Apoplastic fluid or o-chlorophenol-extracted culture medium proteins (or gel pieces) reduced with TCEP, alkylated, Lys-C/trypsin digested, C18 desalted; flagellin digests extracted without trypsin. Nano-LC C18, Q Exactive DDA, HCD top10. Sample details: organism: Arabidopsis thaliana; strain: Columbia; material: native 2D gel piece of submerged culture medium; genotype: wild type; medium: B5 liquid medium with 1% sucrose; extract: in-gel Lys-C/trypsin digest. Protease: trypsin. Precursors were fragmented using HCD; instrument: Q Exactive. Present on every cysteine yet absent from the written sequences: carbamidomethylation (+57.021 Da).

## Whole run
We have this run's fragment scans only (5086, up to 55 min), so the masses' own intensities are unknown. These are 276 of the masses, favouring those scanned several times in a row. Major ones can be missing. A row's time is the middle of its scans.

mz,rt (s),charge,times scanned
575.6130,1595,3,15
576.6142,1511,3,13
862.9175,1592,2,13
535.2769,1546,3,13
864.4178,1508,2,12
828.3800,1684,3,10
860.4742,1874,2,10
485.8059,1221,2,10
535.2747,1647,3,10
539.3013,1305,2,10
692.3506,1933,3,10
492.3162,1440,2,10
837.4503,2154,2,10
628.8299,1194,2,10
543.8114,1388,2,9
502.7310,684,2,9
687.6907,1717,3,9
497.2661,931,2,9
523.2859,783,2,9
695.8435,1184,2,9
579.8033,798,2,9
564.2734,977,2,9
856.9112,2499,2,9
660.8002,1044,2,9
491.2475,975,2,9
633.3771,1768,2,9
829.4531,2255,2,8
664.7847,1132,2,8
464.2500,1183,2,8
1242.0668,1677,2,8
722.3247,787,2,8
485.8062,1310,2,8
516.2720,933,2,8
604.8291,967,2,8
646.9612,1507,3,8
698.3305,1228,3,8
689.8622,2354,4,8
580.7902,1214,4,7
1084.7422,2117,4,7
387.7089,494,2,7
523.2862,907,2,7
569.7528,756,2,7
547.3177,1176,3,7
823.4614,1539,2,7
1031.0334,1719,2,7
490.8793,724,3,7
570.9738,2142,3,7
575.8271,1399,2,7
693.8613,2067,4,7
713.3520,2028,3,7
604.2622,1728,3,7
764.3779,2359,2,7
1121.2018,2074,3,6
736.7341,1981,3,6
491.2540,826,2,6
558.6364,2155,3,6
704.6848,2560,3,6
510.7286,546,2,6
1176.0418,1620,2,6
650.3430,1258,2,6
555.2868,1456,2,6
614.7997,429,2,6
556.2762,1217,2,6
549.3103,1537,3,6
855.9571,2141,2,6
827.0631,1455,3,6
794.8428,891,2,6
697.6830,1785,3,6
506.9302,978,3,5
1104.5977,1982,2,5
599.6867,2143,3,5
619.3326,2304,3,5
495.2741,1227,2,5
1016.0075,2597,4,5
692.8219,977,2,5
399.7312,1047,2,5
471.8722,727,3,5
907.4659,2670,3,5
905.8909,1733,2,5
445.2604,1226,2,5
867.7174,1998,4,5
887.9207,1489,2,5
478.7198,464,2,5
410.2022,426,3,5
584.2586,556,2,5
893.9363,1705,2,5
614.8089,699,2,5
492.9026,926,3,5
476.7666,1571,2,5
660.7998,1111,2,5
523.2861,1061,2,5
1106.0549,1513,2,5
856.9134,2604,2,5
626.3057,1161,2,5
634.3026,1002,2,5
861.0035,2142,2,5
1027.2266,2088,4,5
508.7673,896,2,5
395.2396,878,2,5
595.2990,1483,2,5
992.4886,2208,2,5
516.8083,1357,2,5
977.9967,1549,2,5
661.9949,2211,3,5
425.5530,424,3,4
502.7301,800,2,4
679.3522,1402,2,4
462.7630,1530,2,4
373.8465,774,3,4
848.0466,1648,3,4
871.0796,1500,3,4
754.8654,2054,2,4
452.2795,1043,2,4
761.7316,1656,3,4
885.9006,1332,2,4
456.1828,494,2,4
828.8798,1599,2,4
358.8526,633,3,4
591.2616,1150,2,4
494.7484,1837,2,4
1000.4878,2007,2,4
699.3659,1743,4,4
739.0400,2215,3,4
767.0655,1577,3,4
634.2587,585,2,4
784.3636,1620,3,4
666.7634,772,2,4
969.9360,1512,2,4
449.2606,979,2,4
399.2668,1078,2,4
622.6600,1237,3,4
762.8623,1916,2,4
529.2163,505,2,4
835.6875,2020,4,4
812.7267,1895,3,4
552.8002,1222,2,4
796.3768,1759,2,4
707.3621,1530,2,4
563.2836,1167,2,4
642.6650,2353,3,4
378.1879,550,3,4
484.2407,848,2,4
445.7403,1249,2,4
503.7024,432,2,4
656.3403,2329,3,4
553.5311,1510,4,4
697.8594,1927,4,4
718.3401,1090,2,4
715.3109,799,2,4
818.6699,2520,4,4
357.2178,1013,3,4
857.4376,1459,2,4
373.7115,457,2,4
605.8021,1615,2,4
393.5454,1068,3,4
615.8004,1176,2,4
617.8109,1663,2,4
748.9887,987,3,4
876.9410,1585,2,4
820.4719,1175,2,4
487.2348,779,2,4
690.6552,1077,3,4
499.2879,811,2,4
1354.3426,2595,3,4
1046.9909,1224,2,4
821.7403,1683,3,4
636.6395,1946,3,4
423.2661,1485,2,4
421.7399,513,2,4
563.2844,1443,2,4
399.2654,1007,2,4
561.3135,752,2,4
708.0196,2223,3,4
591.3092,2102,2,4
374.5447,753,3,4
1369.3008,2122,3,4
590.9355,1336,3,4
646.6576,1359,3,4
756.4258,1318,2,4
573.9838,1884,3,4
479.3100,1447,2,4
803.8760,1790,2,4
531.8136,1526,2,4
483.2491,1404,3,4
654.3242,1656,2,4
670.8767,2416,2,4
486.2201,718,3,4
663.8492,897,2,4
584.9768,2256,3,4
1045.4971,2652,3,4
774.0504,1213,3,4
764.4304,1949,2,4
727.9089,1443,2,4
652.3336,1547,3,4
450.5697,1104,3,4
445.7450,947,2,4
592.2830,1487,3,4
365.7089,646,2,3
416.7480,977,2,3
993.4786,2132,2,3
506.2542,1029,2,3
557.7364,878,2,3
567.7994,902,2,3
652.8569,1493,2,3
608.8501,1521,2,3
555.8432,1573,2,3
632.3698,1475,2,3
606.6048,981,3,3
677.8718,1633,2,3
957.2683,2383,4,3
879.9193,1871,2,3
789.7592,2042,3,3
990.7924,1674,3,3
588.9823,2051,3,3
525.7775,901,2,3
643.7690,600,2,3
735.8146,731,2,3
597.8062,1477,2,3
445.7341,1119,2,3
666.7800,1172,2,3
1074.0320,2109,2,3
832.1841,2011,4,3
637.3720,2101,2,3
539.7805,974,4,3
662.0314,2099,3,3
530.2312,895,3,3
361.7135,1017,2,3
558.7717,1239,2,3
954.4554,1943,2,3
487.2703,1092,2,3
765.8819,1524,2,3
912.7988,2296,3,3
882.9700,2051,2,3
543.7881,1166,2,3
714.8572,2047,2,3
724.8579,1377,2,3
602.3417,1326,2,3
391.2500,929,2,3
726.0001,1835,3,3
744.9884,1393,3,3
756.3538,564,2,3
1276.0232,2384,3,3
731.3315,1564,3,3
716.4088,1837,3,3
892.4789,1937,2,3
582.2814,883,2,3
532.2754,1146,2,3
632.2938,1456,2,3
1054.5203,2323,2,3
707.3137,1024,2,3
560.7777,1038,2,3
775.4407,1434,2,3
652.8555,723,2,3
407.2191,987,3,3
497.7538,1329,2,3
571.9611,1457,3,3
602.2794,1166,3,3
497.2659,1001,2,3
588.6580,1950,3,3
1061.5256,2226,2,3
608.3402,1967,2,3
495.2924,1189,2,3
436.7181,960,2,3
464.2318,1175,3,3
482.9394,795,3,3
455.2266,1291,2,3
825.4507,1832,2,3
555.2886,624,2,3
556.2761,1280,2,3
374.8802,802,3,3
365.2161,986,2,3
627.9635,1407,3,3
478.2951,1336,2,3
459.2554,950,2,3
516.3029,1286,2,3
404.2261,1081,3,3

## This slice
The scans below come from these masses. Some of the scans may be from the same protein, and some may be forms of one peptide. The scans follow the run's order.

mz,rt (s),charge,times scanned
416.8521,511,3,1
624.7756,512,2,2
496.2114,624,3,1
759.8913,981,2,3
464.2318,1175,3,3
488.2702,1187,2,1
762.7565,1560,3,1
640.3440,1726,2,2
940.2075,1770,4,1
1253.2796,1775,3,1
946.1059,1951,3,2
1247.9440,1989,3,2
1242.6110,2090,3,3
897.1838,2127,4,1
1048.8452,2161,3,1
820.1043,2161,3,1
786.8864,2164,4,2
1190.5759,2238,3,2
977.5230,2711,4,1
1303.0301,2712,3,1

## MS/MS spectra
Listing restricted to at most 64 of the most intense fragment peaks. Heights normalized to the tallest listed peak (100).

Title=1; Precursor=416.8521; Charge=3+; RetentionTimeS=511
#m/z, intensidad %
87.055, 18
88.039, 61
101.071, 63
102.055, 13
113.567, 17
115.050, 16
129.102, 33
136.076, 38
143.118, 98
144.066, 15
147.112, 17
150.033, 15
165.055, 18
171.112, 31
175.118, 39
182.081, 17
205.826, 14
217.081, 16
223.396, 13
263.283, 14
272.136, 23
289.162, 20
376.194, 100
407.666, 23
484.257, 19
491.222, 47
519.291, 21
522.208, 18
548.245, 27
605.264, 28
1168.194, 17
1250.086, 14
Fragment assignments: 175.118 [y1 +R]; 289.162 [y2 +N]; 376.194 [y3 +S]; 491.222 [y4 +D]; 548.245 [y5 +G]; 605.264 [y6 +G]; 171.112 [b2 +GL]; 272.136 [y2-NH3]; 143.118 [a2]; 115.050 [int. GG]; 217.081 [int. TD]; 87.055 [Imm-N]; 88.039 [Imm-D]; 101.071 [Imm-Q]; 102.055 [Imm-E]
Leading candidate: GLQETDGGDSNR
Posterior probability: 99%

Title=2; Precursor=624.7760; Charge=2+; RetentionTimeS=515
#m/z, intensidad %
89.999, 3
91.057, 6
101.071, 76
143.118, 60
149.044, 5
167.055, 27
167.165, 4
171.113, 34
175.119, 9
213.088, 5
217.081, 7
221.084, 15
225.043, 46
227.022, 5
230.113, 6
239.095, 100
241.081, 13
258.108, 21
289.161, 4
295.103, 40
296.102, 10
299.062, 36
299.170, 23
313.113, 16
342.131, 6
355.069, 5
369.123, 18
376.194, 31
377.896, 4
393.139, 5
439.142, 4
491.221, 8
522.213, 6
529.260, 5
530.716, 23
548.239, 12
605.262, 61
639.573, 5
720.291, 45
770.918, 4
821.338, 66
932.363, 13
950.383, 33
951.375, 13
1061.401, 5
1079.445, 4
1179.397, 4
The same neutral mass as scan 1, at another charge and at about the same time. The peaks in common include that scan's b2, y1, y2, y3, y4, y5 and y6.
Fragment assignments: 175.119 [y1 +R]; 289.161 [y2 +N]; 376.194 [y3 +S]; 491.221 [y4 +D]; 548.239 [y5 +G]; 605.262 [y6 +G]; 720.291 [y7 +D]; 821.338 [y8 +T]; 950.383 [y9 +E]; 171.113 [b2 +GL]; 299.170 [b3 +Q]; 529.260 [b5 +ET]; 932.363 [y9-H2O]; 1061.401 [y10-NH3]; 530.716 [y10-H2O 2+]; 143.118 [a2]; 217.081 [int. TD]; 230.113 [int. QE-CO]; 258.108 [int. QE]; 101.071 [Imm-Q]
Leading candidate: GLQETDGGDSNR
Posterior probability: 99%

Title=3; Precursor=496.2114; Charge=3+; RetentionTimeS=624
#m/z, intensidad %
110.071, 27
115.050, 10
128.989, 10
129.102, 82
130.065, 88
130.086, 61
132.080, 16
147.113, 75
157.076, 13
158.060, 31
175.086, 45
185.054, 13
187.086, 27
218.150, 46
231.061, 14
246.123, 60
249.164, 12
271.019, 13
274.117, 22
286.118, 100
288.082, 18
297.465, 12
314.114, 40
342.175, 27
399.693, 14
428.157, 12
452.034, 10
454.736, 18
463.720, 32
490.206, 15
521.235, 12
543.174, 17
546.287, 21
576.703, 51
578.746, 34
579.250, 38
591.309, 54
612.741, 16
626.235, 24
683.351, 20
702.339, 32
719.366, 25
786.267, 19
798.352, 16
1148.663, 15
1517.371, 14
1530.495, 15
Fragment assignments: none made
Leading candidate: no peptide assigned

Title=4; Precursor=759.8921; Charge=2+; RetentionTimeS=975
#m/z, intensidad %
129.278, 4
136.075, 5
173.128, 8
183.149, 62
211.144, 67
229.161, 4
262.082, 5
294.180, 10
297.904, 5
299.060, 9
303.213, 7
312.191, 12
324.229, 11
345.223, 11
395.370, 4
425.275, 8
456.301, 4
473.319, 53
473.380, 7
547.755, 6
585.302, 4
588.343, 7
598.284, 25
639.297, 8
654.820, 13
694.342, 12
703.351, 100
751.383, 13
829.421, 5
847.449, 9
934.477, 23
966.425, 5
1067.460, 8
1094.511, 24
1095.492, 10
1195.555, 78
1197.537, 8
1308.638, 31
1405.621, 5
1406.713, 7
Fragment assignments: 303.213 [y2 +RK]; 473.319 [y4 +GI]; 588.343 [y5 +D]; 847.449 [y7 +CV]; 934.477 [y8 +S]; 1094.511 [y9 +C]; 547.755 [y9 2+]; 1195.555 [y10 +T]; 598.284 [y10 2+]; 1308.638 [y11 +I]; 654.820 [y11 2+]; 703.351 [y12 2+ +P]; 211.144 [b2 +IP]; 324.229 [b3 +I]; 425.275 [b4 +T]; 585.302 [b5 +C]; 456.301 [y4-NH3]; 829.421 [y7-H2O]; 694.342 [y12-H2O 2+]; 183.149 [a2]; 751.383 [p-NH3 2+]; 294.180 [int. PIT-H2O]; 312.191 [int. PIT]
Leading candidate: IPITCSCVDGIRK
Posterior probability: 99%

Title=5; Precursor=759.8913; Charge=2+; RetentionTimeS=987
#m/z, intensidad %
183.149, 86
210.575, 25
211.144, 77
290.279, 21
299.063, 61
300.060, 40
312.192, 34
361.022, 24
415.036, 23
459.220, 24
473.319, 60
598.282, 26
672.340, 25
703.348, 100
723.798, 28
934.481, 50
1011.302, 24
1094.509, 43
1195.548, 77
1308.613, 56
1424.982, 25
Same precursor as scan 4 and at about the same time. Shared peaks include scan 4's b2, y4, y8, y9, y10, y10 2+ and y12 2+.
Fragment assignments: 473.319 [y4]; 934.481 [y8]; 1094.509 [y9 +C]; 1195.548 [y10 +T]; 598.282 [y10 2+]; 703.348 [y12 2+ +PI]; 211.144 [b2 +IP]; 672.340 [b6]; 183.149 [a2]; 312.192 [int. PIT]
Leading candidate: IPITCSCVDGIRK
Posterior probability: 99%

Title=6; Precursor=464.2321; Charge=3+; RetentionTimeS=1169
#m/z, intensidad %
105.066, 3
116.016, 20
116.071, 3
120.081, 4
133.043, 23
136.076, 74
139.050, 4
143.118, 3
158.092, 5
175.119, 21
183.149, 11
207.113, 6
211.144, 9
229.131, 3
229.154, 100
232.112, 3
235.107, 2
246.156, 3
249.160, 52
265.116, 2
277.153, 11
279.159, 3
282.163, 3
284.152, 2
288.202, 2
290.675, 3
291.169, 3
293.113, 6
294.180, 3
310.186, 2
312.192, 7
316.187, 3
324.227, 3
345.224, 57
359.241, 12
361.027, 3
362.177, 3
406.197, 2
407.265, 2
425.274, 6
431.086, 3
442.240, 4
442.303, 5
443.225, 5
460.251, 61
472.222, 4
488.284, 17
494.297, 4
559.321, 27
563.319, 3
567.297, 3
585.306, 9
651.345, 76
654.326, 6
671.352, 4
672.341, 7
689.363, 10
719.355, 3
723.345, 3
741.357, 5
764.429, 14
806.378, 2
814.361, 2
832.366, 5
Compared with scan 5, this peptide measures about 128.09 Da lighter. Recurring here: that scan's b2 and b6. Moved by the same mass: that scan's y4 to 345.224 (y3 here), y8 to 806.378 (y7 here).
Fragment assignments: 175.119 [y1 +R]; 288.202 [y2 +I]; 345.224 [y3 +G]; 460.251 [y4 +D]; 559.321 [y5 +V]; 719.355 [y6 +C]; 806.378 [y7 +S]; 211.144 [b2 +IP]; 324.227 [b3 +I]; 425.274 [b4 +T]; 585.306 [b5 +C]; 672.341 [b6 +S]; 832.366 [b7 +C]; 158.092 [y1-NH3]; 442.240 [y4-H2O]; 443.225 [y4-NH3]; 407.265 [b4-H2O]; 567.297 [b5-H2O]; 654.326 [b6-H2O]; 814.361 [b7-H2O]; 183.149 [a2]; 294.180 [int. PIT-H2O]; 312.192 [int. PIT]; 472.222 [int. PITC]; 133.043 [Imm-C(cam)]
Leading candidate: IPITCSCVDGIR
Posterior probability: 99%
Likely interfering peptide: YLYEIAR (2+, m/z 464.25): 246.156 [y2]; 277.153 [b2]; 359.241 [y3]; 488.284 [y4]; 651.345 [y5]; 764.429 [y6]

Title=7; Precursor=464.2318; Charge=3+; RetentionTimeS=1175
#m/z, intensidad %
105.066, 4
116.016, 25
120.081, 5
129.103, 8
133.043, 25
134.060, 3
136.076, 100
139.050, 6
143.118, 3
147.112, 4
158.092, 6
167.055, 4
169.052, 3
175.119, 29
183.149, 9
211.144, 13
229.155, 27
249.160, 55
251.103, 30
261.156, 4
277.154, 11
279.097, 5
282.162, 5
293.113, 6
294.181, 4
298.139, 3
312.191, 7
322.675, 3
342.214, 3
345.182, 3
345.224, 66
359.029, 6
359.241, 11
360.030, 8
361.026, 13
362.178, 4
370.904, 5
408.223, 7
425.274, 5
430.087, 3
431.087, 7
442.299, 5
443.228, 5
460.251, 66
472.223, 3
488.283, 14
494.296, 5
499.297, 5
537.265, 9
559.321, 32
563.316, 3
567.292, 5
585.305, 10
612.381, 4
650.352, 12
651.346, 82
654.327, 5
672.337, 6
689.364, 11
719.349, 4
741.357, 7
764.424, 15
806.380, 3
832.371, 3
Same precursor as scan 6 and at about the same time. Recurring here: that scan's b6, b7, y1, y3, y4, y5, y6 and y7.
Fragment assignments: 175.119 [y1 +R]; 345.224 [y3 +GI]; 460.251 [y4 +D]; 559.321 [y5 +V]; 719.349 [y6 +C]; 806.380 [y7 +S]; 211.144 [b2 +IP]; 425.274 [b4 +IT]; 585.305 [b5 +C]; 672.337 [b6 +S]; 832.371 [b7 +C]; 158.092 [y1-NH3]; 443.228 [y4-NH3]; 567.292 [b5-H2O]; 654.327 [b6-H2O]; 183.149 [a2]; 294.181 [int. PIT-H2O]; 312.191 [int. PIT]; 472.223 [int. PITC]; 133.043 [Imm-C(cam)]
Leading candidate: IPITCSCVDGIR
Posterior probability: 98%
Likely interfering peptide: YLYEIAR (2+, m/z 464.25): 277.154 [b2]; 359.241 [y3]; 488.283 [y4]; 651.346 [y5]; 764.424 [y6]

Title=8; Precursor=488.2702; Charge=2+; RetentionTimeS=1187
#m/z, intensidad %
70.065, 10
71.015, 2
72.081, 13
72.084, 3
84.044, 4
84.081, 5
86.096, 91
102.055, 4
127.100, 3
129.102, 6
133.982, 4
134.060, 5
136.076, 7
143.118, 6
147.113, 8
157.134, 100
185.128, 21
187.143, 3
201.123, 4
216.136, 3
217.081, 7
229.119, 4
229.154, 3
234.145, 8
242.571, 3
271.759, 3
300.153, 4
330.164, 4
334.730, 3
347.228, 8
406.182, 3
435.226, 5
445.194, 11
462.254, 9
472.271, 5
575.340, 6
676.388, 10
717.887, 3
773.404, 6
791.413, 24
Fragment assignments: 147.113 [y1 +K]; 234.145 [y2 +S]; 347.228 [y3 +L]; 462.254 [y4 +D]; 575.340 [y5 +L]; 676.388 [y6 +T]; 791.413 [y7 +D]; 185.128 [b2 +AL]; 300.153 [b3 +D]; 129.102 [y1-H2O]; 216.136 [y2-H2O]; 773.404 [y7-H2O]; 157.134 [a2]; 201.123 [int. LS]; 217.081 [int. DT]; 229.119 [int. LD]; 330.164 [int. LDT]; 445.194 [int. DTLD]; 84.081 [Imm-K-NH3]; 86.096 [Imm-L/I]
Leading candidate: ALDTLDLSK
Posterior probability: 99%

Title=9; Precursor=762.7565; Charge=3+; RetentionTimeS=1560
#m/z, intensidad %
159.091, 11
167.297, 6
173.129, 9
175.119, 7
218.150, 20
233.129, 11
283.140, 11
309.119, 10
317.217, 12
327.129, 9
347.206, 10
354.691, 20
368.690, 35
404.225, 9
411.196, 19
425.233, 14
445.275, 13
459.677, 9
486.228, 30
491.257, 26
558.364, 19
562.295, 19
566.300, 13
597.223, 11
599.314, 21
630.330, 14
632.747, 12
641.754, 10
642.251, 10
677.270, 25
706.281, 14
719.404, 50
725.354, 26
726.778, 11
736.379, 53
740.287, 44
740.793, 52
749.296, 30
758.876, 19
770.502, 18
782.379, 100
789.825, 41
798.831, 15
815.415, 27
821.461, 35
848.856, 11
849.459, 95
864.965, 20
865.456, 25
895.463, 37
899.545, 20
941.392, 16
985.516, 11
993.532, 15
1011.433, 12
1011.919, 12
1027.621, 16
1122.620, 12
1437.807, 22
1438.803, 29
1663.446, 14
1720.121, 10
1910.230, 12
Fragment assignments: 218.150 [y2 +AK]; 317.217 [y3 +V]; 445.275 [y4 +Q]; 558.364 [y5 +I]; 770.502 [y7 +LV]; 899.545 [y8 +E]; 1027.621 [y9 +Q]; 1437.807 [y13]; 719.404 [y13 2+]; 486.228 [b4]; 599.314 [b5 +L]; 736.379 [b6 +H]; 368.690 [b6 2+]; 849.459 [b7 +L]; 425.233 [b7 2+]; 566.300 [b10 2+ +PGQ]; 630.330 [b11 2+ +Q]; 758.876 [b13 2+ +QE]; 815.415 [b14 2+ +L]; 864.965 [b15 2+ +V]; 985.516 [b17 2+ +IQ]; 821.461 [a7]; 283.140 [int. PGQ]; 411.196 [int. PGQQ]; 1438.803 [y13 isotope]
Leading candidate: DRVDLHLPGQQQELVIQVAK
Posterior probability: 99%
Likely interfering peptide: DDDGHGTHTSSTAAGSVVEGASLLGYASGTAR (4+, m/z 762.60): 175.119 [y1]; 347.206 [y3]; 404.225 [y4]; 491.257 [y5]; 562.295 [y6]; 725.354 [y7]; 782.379 [y8]; 895.463 [y9]

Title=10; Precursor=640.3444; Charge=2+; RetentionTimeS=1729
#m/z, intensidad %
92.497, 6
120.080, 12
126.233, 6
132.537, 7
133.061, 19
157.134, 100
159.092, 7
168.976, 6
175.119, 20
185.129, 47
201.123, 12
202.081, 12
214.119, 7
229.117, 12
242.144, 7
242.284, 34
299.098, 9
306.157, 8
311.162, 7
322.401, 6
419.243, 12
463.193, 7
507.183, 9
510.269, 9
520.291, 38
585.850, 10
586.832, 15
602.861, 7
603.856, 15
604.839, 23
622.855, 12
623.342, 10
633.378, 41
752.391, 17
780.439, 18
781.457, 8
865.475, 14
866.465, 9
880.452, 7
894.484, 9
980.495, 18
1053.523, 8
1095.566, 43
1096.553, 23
Fragment assignments: 175.119 [y1 +R]; 306.157 [y2 +M]; 419.243 [y3 +L]; 520.291 [y4 +T]; 633.378 [y5 +L]; 780.439 [y6 +F]; 894.484 [y7 +N]; 1095.566 [y9 +SN]; 185.129 [b2 +AI]; 157.134 [a2]; 201.123 [int. IS]; 202.081 [int. SN]; 463.193 [int. SNNF]; 120.080 [Imm-F]
Leading candidate: AISNNFLTLMR
Posterior probability: 99%

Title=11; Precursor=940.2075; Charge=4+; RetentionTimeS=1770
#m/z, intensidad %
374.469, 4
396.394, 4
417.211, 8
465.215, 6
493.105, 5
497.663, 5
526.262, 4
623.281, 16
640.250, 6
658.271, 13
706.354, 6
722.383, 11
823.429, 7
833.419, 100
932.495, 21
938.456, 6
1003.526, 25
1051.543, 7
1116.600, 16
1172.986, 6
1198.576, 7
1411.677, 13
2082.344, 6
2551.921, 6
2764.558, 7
Fragment assignments: 465.215 [y4]; 623.281 [y6 +SA]; 833.419 [y8 +PL]; 417.211 [y8 2+]; 932.495 [y9 +V]; 1003.526 [y10 +A]; 1116.600 [y11 +L]; 722.383 [b6]; 823.429 [b7 +T]; 938.456 [b8 +D]; 1051.543 [b9 +L]; 1198.576 [b10 +M[Oxidation]]; 1411.677 [b12 +NV]; 706.354 [b12 2+]
Leading candidate: RYSTTITDLM[Oxidation]NVNAM[Oxidation]GAPDVSSGDILAVPLSACASK
Posterior probability: 90%

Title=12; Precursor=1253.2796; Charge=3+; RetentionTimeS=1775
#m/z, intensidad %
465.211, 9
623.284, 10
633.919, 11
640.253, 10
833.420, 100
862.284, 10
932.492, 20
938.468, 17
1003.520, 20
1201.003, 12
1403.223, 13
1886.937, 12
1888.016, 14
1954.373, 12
The same neutral mass as scan 11, at another charge and at about the same time. Shared peaks include that scan's b8, y4, y6, y8, y9 and y10.
Fragment assignments: 465.211 [y4]; 623.284 [y6 +SA]; 833.420 [y8 +PL]; 932.492 [y9 +V]; 1003.520 [y10 +A]; 1886.937 [y19]; 938.468 [b8]
Leading candidate: RYSTTITDLM[Oxidation]NVNAM[Oxidation]GAPDVSSGDILAVPLSACASK
Posterior probability: 60%
Other candidates: another sequence or form (prob. 40%)

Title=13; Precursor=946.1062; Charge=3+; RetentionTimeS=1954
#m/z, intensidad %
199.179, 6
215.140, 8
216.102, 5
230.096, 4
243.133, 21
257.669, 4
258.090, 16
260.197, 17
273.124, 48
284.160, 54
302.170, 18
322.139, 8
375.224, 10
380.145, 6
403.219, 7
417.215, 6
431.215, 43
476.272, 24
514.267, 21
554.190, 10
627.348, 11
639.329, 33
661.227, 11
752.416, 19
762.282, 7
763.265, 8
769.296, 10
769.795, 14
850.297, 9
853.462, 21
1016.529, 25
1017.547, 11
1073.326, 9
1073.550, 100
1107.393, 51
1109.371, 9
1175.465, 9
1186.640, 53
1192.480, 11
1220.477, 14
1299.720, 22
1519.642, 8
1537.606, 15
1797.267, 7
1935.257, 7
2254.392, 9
Fragment assignments: 260.197 [y2 +LK]; 375.224 [y3 +D]; 476.272 [y4 +T]; 639.329 [y5 +Y]; 752.416 [y6 +L]; 853.462 [y7 +T]; 1016.529 [y8 +Y]; 1073.550 [y9 +G]; 1186.640 [y10 +L]; 1299.720 [y11 +L]; 302.170 [b3 +STI]; 431.215 [b4 +E]; 1192.480 [b11]; 1537.606 [b14 +CNA]; 284.160 [b3-H2O]; 1175.465 [b11-NH3]; 403.219 [a4]; 215.140 [int. TI]; 230.096 [int. PC-CO]; 243.133 [int. IE]; 258.090 [int. PC]; 322.139 [int. GYT]; 380.145 [int. YTD]; 661.227 [int. PCSSND]
Leading candidate: STIEPCSSNDTCNALLGYTLYTDLK
Posterior probability: 99%

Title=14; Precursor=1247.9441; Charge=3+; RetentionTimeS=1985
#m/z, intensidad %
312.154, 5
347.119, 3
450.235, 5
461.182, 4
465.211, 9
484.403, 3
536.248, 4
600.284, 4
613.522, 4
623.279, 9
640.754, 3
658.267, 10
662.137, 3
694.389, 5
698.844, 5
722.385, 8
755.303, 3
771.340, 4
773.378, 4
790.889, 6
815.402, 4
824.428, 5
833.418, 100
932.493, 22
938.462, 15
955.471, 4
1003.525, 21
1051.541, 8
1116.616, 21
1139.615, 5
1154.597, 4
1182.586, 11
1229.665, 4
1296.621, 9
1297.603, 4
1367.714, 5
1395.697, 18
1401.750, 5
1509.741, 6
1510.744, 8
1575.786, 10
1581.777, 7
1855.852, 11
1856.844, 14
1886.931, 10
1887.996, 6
Relative to scan 11, this peptide measures about 15.99 Da lighter. Shared peaks include that scan's b8, b9, y4, y6, y8, y9, y10 and y11. Shifted by that mass: that scan's b10 to 1182.586, b12 to 1395.697.
Fragment assignments: 465.211 [y4]; 536.248 [y5 +A]; 623.279 [y6 +S]; 833.418 [y8 +PL]; 932.493 [y9 +V]; 1003.525 [y10 +A]; 1116.616 [y11 +L]; 1401.750 [y14 +GDI]; 1575.786 [y16 +SS]; 1886.931 [y19 +PDV]; 1510.744 [y30 2+]; 722.385 [b6]; 938.462 [b8 +TD]; 1051.541 [b9 +L]; 1182.586 [b10 +M]; 1296.621 [b11 +N]; 1395.697 [b12 +V]; 1509.741 [b13 +N]; 790.889 [b14 2+ +A]; 1855.852 [b17 +M[Oxidation]GA]; 815.402 [y8-H2O]; 694.389 [a6]; 312.154 [int. PDV]; 347.119 [int. SSGD]; 600.284 [int. PLSACA]; 1856.844 [b17 isotope]
Leading candidate: RYSTTITDLMNVNAM[Oxidation]GAPDVSSGDILAVPLSACASK
Posterior probability: 99%

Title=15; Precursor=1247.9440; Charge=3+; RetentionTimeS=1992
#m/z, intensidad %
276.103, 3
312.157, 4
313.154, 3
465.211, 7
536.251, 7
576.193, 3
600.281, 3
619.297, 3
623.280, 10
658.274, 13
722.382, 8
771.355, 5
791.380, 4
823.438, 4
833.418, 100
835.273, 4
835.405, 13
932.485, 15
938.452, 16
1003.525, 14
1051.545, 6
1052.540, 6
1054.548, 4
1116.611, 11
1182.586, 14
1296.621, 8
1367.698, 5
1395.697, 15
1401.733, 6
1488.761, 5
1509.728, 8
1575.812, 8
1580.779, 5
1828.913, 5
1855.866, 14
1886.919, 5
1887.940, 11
Same precursor as scan 14 and at about the same time. The peaks in common include scan 14's y6, y8, y9, y10, y11, y14, y16 and y19.
Fragment assignments: 465.211 [y4]; 536.251 [y5 +A]; 623.280 [y6 +S]; 833.418 [y8 +PL]; 932.485 [y9 +V]; 1003.525 [y10 +A]; 1116.611 [y11 +L]; 1401.733 [y14 +GDI]; 1488.761 [y15 +S]; 1575.812 [y16 +S]; 1886.919 [y19 +PDV]; 722.382 [b6]; 823.438 [b7 +T]; 938.452 [b8 +D]; 1051.545 [b9 +L]; 1182.586 [b10 +M]; 1296.621 [b11 +N]; 1395.697 [b12 +V]; 1509.728 [b13 +N]; 1580.779 [b14 +A]; 1855.866 [b17 +M[Oxidation]GA]; 1367.698 [a12]; 276.103 [int. AM[Oxidation]G]; 312.157 [int. PDV]; 600.281 [int. PLSACA]; 1052.540 [b9 isotope]
Leading candidate: RYSTTITDLMNVNAM[Oxidation]GAPDVSSGDILAVPLSACASK
Posterior probability: 99%

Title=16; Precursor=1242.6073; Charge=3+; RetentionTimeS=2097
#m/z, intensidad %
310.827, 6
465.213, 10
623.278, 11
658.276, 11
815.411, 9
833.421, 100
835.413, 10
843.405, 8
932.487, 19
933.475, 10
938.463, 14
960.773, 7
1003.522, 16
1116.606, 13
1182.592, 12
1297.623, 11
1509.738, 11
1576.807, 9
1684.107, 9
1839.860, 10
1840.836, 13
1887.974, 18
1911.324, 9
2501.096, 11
Relative to scan 15, this peptide measures about 16.01 Da lighter. Shared peaks include scan 15's b10, b13, y4, y6, y8, y9, y10 and y11. Moved by the same mass: scan 15's b17 to 1839.860.
Fragment assignments: 465.213 [y4]; 623.278 [y6 +SA]; 833.421 [y8 +PL]; 932.487 [y9 +V]; 1003.522 [y10 +A]; 1116.606 [y11 +L]; 938.463 [b8]; 1182.592 [b10 +LM]; 1509.738 [b13 +NVN]; 1839.860 [b17]; 815.411 [y8-H2O]
Leading candidate: RYSTTITDLMNVNAMGAPDVSSGDILAVPLSACASK
Posterior probability: 90%

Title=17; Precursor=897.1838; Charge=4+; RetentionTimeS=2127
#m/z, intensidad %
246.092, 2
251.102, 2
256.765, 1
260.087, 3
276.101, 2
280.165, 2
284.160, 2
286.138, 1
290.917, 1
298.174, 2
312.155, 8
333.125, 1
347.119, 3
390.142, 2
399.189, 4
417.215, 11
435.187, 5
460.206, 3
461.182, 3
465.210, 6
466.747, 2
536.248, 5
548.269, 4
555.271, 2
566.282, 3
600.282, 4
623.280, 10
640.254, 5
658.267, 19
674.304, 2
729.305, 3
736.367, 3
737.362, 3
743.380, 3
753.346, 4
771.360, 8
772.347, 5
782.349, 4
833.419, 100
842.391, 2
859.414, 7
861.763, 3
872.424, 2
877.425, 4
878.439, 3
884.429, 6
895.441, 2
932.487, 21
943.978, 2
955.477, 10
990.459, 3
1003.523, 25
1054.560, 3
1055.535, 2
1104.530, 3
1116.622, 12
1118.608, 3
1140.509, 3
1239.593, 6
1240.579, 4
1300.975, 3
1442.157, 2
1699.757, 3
Compared with scan 15, this peptide measures about 156.10 Da lighter. Recurring here: scan 15's y4, y5, y6, y8, y9 and y10. Moved by the same mass: that scan's b6 to 566.282 (b5 here), b8 to 782.349 (b7 here), b9 to 895.441 (b8 here), b12 to 1239.593 (b11 here), b17 to 1699.757 (b16 here).
Fragment assignments: 465.210 [y4]; 536.248 [y5 +A]; 623.280 [y6 +S]; 736.367 [y7 +L]; 833.419 [y8 +P]; 417.215 [y8 2+]; 932.487 [y9 +V]; 466.747 [y9 2+]; 1003.523 [y10 +A]; 943.978 [y19 2+]; 251.102 [b2 +YS]; 566.282 [b5 +TTI]; 782.349 [b7 +TD]; 895.441 [b8 +L]; 1239.593 [b11 +MNV]; 1699.757 [b16]; 435.187 [b4-H2O]; 548.269 [b5-H2O]; 877.425 [b8-H2O]; 246.092 [int. MN]; 260.087 [int. SGD]; 276.101 [int. AM[Oxidation]G]; 280.165 [int. PLS-H2O]; 286.138 [int. GDI]; 298.174 [int. PLS]; 312.155 [int. PDV]; 333.125 [int. NAM[Oxidation]]; 347.119 [int. SSGD]; 390.142 [int. NAM[Oxidation]G]; 399.189 [int. PDVS]; 600.282 [int. PLSACA]
Leading candidate: YSTTITDLMNVNAM[Oxidation]GAPDVSSGDILAVPLSACASK
Posterior probability: 90%

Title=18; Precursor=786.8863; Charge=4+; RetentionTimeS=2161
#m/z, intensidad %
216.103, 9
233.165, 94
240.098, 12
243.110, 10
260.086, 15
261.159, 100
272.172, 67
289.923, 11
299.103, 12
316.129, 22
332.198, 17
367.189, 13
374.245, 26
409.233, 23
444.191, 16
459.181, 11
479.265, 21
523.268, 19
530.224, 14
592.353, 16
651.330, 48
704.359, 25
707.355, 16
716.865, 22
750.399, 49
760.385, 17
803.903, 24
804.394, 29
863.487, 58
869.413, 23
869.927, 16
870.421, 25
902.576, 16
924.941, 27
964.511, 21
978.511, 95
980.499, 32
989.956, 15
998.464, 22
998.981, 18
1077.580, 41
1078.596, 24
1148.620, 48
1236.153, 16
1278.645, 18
Fragment assignments: 272.172 [y2 +PR]; 409.233 [y3 +H]; 523.268 [y4 +N]; 651.330 [y5 +Q]; 750.399 [y6 +V]; 863.487 [y7 +I]; 978.511 [y8 +D]; 1077.580 [y9 +V]; 1148.620 [y10 +A]; 760.385 [y13 2+ +NQE]; 803.903 [y14 2+ +S]; 869.413 [y15 2+ +M]; 261.159 [b2 +FL]; 374.245 [b3 +I]; 592.353 [b5 +FA]; 964.511 [b9]; 367.189 [y6-NH3 2+]; 924.941 [y16-NH3 2+]; 233.165 [a2]; 243.110 [int. NQ]; 260.086 [int. SDG]; 316.129 [int. WE]; 332.198 [int. IFA]; 444.191 [int. WEQ]; 459.181 [int. SNQE]
Leading candidate: FLIFASDGLWEQMSNQEAVDIVQNHPR
Posterior probability: 99%

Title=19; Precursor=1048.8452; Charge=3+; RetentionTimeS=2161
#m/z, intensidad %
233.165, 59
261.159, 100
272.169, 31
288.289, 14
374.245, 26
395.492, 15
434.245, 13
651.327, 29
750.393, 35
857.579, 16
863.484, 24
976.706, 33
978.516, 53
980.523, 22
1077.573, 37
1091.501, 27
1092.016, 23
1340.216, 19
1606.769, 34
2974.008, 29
The same neutral mass as scan 18, in a different charge state and at about the same time. Shared peaks include that scan's b2, b3, y2, y5, y6, y7, y8 and y9.
Fragment assignments: 272.169 [y2 +PR]; 651.327 [y5 +QNH]; 750.393 [y6 +V]; 863.484 [y7 +I]; 978.516 [y8 +D]; 1077.573 [y9 +V]; 1606.769 [y14]; 261.159 [b2 +FL]; 374.245 [b3 +I]; 233.165 [a2]
Leading candidate: FLIFASDGLWEQMSNQEAVDIVQNHPR
Posterior probability: 90%

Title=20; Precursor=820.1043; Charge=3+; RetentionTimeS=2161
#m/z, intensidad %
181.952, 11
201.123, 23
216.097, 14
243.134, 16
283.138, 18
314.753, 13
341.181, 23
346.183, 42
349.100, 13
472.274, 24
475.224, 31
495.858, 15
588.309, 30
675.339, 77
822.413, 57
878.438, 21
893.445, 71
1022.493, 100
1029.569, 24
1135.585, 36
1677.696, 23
Fragment assignments: 346.183 [y3 +GNR]; 475.224 [y4 +E]; 588.309 [y5 +L]; 675.339 [y6 +S]; 822.413 [y7 +F]; 893.445 [y8 +A]; 1022.493 [y9 +E]; 1135.585 [y10 +L]; 201.123 [b2 +LS]; 472.274 [b5 +GTL]; 341.181 [b4-H2O]; 216.097 [int. SQ]; 243.134 [int. LE]; 283.138 [int. PAN]
Leading candidate: LSGTLPANIGALSQLEAFSLEGNR
Posterior probability: 90%

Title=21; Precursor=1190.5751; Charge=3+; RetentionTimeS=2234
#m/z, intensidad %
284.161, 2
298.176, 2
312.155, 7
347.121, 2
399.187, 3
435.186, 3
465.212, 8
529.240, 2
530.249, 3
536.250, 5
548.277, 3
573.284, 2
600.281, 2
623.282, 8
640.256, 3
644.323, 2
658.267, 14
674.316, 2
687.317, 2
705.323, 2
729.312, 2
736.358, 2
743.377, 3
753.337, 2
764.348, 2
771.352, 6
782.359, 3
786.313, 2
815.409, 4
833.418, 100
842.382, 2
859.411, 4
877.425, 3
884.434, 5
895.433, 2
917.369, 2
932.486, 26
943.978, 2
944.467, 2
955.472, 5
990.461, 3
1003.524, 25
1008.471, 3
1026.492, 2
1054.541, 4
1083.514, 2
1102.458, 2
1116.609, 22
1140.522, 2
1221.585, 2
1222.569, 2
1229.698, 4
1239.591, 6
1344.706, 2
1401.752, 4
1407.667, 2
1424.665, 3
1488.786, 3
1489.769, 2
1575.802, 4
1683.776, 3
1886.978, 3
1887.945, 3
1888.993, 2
Relative to scan 17, this peptide measures about 16.00 Da lighter. Shared peaks include that scan's y4, y5, y6, y7, y8, y9, y10 and y19 2+. Shifted by that mass: scan 17's b16 to 1683.776.
Fragment assignments: 465.212 [y4]; 536.250 [y5 +A]; 623.282 [y6 +S]; 736.358 [y7 +L]; 833.418 [y8 +P]; 932.486 [y9 +V]; 1003.524 [y10 +A]; 1116.609 [y11 +L]; 1229.698 [y12 +I]; 1344.706 [y13 +D]; 1401.752 [y14 +G]; 1488.786 [y15 +S]; 1575.802 [y16 +S]; 1886.978 [y19 +PDV]; 943.978 [y19 2+]; 782.359 [b7]; 895.433 [b8 +L]; 1026.492 [b9 +M]; 1140.522 [b10 +N]; 1239.591 [b11 +V]; 1424.665 [b13 +NA]; 1683.776 [b16 +MGA]; 815.409 [y8-H2O]; 435.186 [b4-H2O]; 548.277 [b5-H2O]; 764.348 [b7-H2O]; 877.425 [b8-H2O]; 1008.471 [b9-H2O]; 1221.585 [b11-H2O]; 1222.569 [b11-NH3]; 1407.667 [b13-NH3]; 298.176 [int. PLS]; 312.155 [int. PDV]; 347.121 [int. SSGD]; 399.187 [int. PDVS]; 529.240 [int. PLSAC]; 600.281 [int. PLSACA]
Leading candidate: YSTTITDLMNVNAMGAPDVSSGDILAVPLSACASK
Posterior probability: 99%

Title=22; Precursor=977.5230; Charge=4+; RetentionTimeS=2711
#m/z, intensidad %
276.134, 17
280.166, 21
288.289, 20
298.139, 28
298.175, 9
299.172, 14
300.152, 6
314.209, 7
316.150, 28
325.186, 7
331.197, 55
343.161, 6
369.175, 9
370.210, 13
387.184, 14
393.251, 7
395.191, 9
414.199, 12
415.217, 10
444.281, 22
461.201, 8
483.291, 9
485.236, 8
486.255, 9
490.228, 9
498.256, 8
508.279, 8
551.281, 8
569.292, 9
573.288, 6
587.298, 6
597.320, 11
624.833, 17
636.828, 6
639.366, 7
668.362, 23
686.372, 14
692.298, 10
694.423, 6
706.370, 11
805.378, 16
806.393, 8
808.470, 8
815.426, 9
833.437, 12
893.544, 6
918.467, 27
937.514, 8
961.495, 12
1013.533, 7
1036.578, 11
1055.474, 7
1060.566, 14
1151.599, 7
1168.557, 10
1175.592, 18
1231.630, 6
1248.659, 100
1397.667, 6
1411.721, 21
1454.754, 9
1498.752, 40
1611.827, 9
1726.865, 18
Fragment assignments: 331.197 [y3 +PSK]; 444.281 [y4 +L]; 694.423 [y6 +HI]; 808.470 [y7 +N]; 937.514 [y8 +E]; 1036.578 [y9 +V]; 1151.599 [y10 +D]; 1248.659 [y11 +P]; 624.833 [y11 2+]; 1411.721 [y12 +Y]; 706.370 [y12 2+]; 1498.752 [y13 +S]; 1611.827 [y14 +I]; 1726.865 [y15 +D]; 316.150 [b3 +VSE]; 415.217 [b4 +V]; 486.255 [b5 +A]; 573.288 [b6 +S]; 686.372 [b7 +L]; 833.437 [b8 +F]; 961.495 [b9 +Q]; 1060.566 [b10 +V]; 1175.592 [b11 +D]; 1231.630 [y11-NH3]; 298.139 [b3-H2O]; 668.362 [b7-H2O]; 815.426 [b8-H2O]; 1454.754 [b14-H2O]; 276.134 [int. FQ]; 280.166 [int. PIS-H2O]; 298.175 [int. PIS]; 299.172 [int. LAN]; 314.209 [int. ISI]; 343.161 [int. QVD]; 370.210 [int. LANA]; 414.199 [int. NAID]; 490.228 [int. FQVD]; 692.298 [int. PDVENH]
Leading candidate: VSEVASLFQVDPISILLANAIDISYPDVENHILPSK
Posterior probability: 99%

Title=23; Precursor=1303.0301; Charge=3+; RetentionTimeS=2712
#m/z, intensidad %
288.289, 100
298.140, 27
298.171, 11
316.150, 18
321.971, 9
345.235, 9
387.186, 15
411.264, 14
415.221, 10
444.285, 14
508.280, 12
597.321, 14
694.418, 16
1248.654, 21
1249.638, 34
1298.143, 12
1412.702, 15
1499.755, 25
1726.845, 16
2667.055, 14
Same neutral mass as scan 22, in a different charge state and at about the same time. Recurring here: that scan's b3, b4, y4, y6, y11 and y15.
Fragment assignments: 444.285 [y4]; 694.418 [y6 +HI]; 1248.654 [y11]; 1726.845 [y15]; 316.150 [b3 +VSE]; 415.221 [b4 +V]; 298.140 [b3-H2O]; 387.186 [int. SEVA]
Leading candidate: VSEVASLFQVDPISILLANAIDISYPDVENHILPSK
Posterior probability: 60%
Other candidates: another sequence or form (prob. 40%)

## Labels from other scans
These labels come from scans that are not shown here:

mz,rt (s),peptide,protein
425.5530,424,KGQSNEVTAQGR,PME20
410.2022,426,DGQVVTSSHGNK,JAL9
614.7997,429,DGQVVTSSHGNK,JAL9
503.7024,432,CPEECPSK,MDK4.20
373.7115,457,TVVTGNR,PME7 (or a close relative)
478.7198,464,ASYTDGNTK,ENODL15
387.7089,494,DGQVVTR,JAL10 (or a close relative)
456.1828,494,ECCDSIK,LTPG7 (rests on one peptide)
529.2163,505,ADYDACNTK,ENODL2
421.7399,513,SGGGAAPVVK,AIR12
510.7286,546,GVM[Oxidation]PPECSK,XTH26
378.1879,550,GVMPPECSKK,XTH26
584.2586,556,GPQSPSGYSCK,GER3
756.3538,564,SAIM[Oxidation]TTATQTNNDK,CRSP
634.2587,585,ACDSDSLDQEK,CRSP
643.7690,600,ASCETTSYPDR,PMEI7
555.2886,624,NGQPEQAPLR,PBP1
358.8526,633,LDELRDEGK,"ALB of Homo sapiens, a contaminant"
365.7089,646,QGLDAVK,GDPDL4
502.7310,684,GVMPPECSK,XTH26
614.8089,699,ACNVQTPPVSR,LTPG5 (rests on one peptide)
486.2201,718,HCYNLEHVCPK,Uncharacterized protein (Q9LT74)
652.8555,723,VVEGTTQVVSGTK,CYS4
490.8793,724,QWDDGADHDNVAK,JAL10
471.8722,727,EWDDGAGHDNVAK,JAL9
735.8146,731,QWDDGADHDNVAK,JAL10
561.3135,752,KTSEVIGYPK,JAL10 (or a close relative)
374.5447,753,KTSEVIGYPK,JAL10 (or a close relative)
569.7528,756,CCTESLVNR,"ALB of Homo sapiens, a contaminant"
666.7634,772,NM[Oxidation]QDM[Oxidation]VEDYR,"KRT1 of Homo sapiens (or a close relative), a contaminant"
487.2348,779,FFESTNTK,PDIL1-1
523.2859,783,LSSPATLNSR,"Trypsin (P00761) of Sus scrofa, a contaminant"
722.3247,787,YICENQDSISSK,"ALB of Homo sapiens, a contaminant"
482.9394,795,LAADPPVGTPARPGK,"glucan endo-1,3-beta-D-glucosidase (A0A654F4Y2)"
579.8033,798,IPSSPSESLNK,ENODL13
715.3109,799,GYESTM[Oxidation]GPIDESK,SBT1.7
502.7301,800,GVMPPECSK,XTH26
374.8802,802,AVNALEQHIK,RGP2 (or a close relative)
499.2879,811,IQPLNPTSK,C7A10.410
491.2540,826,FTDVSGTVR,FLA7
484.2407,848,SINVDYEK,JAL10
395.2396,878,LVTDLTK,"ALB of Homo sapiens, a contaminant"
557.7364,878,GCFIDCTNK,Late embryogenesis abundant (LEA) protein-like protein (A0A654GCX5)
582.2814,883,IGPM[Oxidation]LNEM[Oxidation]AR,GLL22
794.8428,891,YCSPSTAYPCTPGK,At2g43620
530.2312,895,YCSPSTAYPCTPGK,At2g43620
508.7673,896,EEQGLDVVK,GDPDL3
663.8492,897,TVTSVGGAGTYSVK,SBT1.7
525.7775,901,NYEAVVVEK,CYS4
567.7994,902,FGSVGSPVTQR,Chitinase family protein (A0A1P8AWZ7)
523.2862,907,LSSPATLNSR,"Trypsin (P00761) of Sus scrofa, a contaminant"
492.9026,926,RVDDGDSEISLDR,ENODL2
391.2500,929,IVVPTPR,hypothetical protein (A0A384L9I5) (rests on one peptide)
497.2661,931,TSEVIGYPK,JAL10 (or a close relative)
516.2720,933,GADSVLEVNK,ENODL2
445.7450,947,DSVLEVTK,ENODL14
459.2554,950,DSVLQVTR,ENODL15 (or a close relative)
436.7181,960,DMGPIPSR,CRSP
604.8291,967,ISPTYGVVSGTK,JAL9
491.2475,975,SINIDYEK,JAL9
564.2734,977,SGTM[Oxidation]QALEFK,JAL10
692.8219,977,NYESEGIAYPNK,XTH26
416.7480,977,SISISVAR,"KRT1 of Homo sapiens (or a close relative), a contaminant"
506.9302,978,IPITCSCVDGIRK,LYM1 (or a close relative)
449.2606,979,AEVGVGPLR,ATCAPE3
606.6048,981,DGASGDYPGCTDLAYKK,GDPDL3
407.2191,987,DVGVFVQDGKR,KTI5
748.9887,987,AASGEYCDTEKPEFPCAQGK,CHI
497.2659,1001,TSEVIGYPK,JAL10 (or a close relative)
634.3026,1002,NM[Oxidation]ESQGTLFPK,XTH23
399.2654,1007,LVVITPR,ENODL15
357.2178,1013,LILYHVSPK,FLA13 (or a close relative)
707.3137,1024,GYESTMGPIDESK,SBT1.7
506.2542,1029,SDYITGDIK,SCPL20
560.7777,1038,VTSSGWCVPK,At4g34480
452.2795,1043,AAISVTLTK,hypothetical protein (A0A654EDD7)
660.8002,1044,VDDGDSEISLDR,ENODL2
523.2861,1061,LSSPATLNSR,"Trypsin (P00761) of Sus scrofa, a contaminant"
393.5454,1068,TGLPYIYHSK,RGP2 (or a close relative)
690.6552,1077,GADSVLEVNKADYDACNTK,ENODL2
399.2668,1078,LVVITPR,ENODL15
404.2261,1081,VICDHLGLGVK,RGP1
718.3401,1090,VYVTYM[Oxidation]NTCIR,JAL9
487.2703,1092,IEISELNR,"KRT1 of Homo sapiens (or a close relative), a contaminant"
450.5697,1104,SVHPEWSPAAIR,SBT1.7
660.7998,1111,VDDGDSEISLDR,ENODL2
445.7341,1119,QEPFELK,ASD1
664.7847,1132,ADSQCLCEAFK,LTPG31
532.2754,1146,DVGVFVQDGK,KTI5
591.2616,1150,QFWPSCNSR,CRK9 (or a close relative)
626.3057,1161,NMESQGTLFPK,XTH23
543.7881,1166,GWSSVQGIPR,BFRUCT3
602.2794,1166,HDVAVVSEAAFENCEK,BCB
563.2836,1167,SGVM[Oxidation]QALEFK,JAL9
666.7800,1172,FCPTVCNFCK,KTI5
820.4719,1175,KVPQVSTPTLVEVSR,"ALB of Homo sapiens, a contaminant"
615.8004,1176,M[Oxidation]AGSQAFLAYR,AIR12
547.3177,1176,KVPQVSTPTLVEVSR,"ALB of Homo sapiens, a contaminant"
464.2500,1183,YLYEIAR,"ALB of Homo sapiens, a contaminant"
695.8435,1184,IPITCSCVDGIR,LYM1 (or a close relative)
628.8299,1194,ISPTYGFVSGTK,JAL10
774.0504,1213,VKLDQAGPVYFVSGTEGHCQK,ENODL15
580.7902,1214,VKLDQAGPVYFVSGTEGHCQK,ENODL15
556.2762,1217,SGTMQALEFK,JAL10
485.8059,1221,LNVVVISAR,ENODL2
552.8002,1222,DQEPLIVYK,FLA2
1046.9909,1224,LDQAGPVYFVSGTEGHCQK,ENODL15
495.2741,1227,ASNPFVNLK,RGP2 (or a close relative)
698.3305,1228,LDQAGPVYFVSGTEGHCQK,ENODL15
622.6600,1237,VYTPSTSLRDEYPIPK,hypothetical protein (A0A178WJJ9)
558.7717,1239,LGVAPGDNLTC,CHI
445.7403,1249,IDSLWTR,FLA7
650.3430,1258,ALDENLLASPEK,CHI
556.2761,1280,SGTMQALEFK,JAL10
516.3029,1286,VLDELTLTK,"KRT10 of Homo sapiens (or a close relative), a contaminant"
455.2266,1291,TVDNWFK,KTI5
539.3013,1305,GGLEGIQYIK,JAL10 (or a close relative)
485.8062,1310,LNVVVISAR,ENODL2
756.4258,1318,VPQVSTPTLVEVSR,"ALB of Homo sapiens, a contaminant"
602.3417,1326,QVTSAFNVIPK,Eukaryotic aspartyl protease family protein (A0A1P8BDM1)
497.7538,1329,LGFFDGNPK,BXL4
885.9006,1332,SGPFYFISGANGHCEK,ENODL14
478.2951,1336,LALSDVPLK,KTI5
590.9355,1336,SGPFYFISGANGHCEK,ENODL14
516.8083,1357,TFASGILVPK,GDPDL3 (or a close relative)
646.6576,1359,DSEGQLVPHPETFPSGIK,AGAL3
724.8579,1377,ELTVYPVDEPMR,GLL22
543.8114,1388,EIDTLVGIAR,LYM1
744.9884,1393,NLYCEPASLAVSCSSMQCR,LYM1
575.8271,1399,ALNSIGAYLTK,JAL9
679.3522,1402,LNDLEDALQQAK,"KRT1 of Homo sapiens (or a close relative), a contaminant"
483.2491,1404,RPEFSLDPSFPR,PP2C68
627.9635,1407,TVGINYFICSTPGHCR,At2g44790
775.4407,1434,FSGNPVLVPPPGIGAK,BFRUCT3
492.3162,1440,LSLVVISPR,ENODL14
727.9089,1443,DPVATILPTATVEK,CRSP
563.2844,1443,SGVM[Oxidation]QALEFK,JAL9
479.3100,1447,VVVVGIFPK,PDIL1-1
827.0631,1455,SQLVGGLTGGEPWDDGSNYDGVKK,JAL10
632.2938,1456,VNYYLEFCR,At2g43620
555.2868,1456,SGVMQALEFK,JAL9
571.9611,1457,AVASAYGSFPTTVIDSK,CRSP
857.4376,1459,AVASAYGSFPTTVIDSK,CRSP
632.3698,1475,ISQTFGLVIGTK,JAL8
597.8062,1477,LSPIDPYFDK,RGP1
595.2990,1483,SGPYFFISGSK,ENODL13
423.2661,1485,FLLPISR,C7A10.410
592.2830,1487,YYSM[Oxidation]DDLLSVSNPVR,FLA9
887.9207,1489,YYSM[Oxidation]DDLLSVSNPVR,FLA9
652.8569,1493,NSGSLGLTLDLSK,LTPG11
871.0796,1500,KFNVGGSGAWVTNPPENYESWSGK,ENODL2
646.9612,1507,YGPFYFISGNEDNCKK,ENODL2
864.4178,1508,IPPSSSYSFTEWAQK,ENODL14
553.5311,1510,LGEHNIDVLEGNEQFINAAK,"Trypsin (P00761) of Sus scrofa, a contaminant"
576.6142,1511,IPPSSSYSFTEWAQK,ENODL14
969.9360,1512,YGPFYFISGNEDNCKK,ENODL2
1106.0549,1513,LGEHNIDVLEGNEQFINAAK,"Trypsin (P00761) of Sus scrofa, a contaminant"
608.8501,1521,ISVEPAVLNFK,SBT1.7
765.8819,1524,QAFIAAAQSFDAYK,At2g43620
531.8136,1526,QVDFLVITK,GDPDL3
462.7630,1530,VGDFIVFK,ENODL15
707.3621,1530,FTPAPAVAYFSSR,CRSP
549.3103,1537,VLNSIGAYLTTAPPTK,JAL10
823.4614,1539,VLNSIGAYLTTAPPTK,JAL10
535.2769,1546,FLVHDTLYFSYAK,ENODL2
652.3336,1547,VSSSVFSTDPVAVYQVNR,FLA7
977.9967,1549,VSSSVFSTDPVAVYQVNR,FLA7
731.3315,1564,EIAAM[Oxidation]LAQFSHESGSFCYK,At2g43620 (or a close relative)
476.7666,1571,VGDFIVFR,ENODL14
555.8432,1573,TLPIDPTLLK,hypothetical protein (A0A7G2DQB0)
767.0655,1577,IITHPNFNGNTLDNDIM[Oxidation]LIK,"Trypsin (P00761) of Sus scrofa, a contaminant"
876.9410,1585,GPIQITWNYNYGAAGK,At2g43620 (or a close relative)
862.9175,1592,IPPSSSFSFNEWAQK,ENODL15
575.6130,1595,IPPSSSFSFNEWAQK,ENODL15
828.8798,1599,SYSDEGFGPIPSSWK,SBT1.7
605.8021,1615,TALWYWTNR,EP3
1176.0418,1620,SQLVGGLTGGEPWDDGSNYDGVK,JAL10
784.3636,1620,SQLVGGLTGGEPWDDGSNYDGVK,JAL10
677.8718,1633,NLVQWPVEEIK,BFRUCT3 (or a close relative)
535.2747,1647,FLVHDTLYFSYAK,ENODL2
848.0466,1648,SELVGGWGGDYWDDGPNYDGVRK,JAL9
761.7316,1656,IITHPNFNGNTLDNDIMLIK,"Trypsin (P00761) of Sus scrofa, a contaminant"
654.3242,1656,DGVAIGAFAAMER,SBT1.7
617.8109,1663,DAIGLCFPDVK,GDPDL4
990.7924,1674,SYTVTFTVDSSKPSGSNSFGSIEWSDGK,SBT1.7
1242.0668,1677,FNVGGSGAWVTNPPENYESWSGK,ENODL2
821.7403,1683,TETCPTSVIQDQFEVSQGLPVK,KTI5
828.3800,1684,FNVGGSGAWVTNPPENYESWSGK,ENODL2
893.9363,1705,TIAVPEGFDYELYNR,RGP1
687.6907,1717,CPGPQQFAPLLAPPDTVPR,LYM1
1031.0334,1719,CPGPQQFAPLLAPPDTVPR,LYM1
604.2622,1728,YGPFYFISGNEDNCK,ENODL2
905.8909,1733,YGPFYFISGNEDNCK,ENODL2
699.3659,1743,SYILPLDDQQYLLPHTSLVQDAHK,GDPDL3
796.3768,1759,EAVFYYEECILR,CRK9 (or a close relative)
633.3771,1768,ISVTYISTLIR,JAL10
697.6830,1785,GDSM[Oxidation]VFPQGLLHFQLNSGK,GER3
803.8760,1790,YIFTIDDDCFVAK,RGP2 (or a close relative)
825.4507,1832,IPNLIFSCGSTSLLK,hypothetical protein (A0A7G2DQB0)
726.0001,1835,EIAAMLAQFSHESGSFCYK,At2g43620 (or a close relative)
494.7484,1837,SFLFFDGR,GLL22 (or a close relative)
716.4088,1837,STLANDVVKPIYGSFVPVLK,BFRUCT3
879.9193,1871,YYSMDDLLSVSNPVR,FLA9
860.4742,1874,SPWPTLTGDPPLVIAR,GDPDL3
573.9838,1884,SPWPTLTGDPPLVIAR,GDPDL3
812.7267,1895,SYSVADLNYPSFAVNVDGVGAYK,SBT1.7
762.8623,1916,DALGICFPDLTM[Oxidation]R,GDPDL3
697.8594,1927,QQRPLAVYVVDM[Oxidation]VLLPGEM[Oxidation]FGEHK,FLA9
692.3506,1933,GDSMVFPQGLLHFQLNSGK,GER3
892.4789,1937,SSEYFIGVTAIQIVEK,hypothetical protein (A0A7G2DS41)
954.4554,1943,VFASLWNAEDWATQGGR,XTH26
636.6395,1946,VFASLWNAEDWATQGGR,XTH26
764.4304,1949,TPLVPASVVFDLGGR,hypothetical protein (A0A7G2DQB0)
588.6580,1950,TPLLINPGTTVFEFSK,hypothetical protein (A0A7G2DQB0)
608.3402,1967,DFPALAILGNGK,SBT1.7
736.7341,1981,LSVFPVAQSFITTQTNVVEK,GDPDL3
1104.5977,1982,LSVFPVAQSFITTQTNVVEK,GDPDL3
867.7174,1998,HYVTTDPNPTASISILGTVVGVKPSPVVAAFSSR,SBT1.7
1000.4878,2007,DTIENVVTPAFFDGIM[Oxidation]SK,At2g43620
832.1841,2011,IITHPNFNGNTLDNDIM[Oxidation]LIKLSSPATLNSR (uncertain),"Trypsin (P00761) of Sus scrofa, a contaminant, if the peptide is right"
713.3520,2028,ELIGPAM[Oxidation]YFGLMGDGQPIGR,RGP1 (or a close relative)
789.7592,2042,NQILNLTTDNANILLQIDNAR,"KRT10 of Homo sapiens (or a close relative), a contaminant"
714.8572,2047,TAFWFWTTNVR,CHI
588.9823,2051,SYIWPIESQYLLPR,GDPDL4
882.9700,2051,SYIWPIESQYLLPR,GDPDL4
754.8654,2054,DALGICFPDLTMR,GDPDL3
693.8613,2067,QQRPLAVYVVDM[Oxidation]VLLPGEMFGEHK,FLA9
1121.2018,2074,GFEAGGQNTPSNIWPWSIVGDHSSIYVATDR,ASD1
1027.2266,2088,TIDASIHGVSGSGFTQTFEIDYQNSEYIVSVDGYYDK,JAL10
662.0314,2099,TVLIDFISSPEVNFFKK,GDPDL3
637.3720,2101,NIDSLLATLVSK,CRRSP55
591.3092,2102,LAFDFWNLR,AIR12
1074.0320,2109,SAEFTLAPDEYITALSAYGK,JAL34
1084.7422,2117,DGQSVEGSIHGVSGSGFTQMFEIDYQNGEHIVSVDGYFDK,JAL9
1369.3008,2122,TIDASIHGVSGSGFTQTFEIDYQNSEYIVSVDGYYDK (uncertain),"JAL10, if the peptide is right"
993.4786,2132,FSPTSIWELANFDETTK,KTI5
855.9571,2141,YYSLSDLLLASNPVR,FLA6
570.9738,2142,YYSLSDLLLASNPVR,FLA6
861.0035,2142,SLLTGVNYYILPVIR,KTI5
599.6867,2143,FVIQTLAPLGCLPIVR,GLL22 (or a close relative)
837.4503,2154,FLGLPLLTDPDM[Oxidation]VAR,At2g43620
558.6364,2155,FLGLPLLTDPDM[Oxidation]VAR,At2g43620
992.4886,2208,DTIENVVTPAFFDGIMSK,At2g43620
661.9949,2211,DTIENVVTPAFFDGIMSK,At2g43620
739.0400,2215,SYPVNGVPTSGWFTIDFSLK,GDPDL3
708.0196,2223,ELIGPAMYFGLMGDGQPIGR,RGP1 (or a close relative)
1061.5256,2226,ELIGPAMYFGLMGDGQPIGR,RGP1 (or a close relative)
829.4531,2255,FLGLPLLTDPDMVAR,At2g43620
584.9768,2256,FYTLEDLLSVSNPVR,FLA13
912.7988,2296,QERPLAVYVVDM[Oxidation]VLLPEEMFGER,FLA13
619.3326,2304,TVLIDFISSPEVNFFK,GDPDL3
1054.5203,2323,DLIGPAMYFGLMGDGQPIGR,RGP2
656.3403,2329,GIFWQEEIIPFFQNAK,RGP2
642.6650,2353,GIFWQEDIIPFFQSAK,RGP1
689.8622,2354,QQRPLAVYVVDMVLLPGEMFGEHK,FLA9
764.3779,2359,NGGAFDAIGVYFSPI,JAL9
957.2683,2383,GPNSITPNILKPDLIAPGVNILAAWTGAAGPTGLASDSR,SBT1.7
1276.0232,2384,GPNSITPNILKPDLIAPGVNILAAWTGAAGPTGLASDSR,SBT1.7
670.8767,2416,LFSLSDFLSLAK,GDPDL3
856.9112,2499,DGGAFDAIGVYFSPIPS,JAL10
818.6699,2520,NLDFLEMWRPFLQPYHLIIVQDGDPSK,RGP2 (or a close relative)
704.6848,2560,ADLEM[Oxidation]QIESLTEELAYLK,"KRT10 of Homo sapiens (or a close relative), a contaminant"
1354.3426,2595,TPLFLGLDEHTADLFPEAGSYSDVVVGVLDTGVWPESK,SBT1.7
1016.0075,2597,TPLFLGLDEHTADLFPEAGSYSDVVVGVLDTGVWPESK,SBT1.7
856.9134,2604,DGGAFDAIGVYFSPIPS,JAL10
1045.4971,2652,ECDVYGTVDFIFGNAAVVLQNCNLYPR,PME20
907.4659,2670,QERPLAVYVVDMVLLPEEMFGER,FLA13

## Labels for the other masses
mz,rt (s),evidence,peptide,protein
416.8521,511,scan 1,GLQETDGGDSNR,BXL4
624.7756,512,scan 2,GLQETDGGDSNR,BXL4
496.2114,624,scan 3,no label,-
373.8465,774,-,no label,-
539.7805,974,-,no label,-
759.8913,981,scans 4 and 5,IPITCSCVDGIRK,LYM1 (or a close relative)
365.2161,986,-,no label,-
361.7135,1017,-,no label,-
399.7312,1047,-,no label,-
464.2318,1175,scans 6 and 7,IPITCSCVDGIR,LYM1 (or a close relative)
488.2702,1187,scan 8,ALDTLDLSK,Leucine-rich repeat (LRR) family protein (A0A1P8AWX3)
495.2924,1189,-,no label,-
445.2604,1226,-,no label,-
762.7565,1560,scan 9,DRVDLHLPGQQQELVIQVAK,BXL4
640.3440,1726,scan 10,AISNNFLTLMR,BXL4
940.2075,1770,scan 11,RYSTTITDLM[Oxidation]NVNAM[Oxidation]GAPDVSSGDILAVPLSACASK,LYM1
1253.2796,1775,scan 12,RYSTTITDLM[Oxidation]NVNAM[Oxidation]GAPDVSSGDILAVPLSACASK (uncertain),"LYM1, if the peptide is right"
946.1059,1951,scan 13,STIEPCSSNDTCNALLGYTLYTDLK,LYM1
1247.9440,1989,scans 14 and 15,RYSTTITDLMNVNAM[Oxidation]GAPDVSSGDILAVPLSACASK,LYM1
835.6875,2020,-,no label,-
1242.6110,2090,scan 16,RYSTTITDLMNVNAMGAPDVSSGDILAVPLSACASK,LYM1
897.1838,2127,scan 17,YSTTITDLMNVNAM[Oxidation]GAPDVSSGDILAVPLSACASK,LYM1
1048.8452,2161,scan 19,FLIFASDGLWEQMSNQEAVDIVQNHPR,PP2C46
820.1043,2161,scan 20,LSGTLPANIGALSQLEAFSLEGNR,Leucine-rich repeat (LRR) family protein (A0A1P8AWX3)
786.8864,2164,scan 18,FLIFASDGLWEQMSNQEAVDIVQNHPR,PP2C46
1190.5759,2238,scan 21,YSTTITDLMNVNAMGAPDVSSGDILAVPLSACASK,LYM1
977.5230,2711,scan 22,VSEVASLFQVDPISILLANAIDISYPDVENHILPSK,LYM1
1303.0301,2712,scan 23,VSEVASLFQVDPISILLANAIDISYPDVENHILPSK (uncertain),"LYM1, if the peptide is right"

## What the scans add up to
- Scans 1, 2, 9 and 10: 3 peptides of Beta-D-xylosidase 4 (BXL4, Q9FLG1, Arabidopsis thaliana). These scans cover residues 206-217, 366-376 and 515-534 of its 784 residues.
- Scans 4, 5, 6, 7, 11, 13, 14, 15, 16, 17, 21 and 22: 6 peptides of LysM domain-containing GPI-anchored protein 1 (LYM1, Q93ZH0, Arabidopsis thaliana). These scans cover residues 29-89, 94-106 and 192-227 of its 416 residues. 2 of the peptides could also come from a close relative. Scans 12 and 23 may belong here too.
- Scans 8 and 20: 2 peptides of Leucine-rich repeat (LRR) family protein (At1g33590, A0A1P8AWX3, Arabidopsis thaliana). These scans cover residues 175-198 and 309-317 of its 514 residues.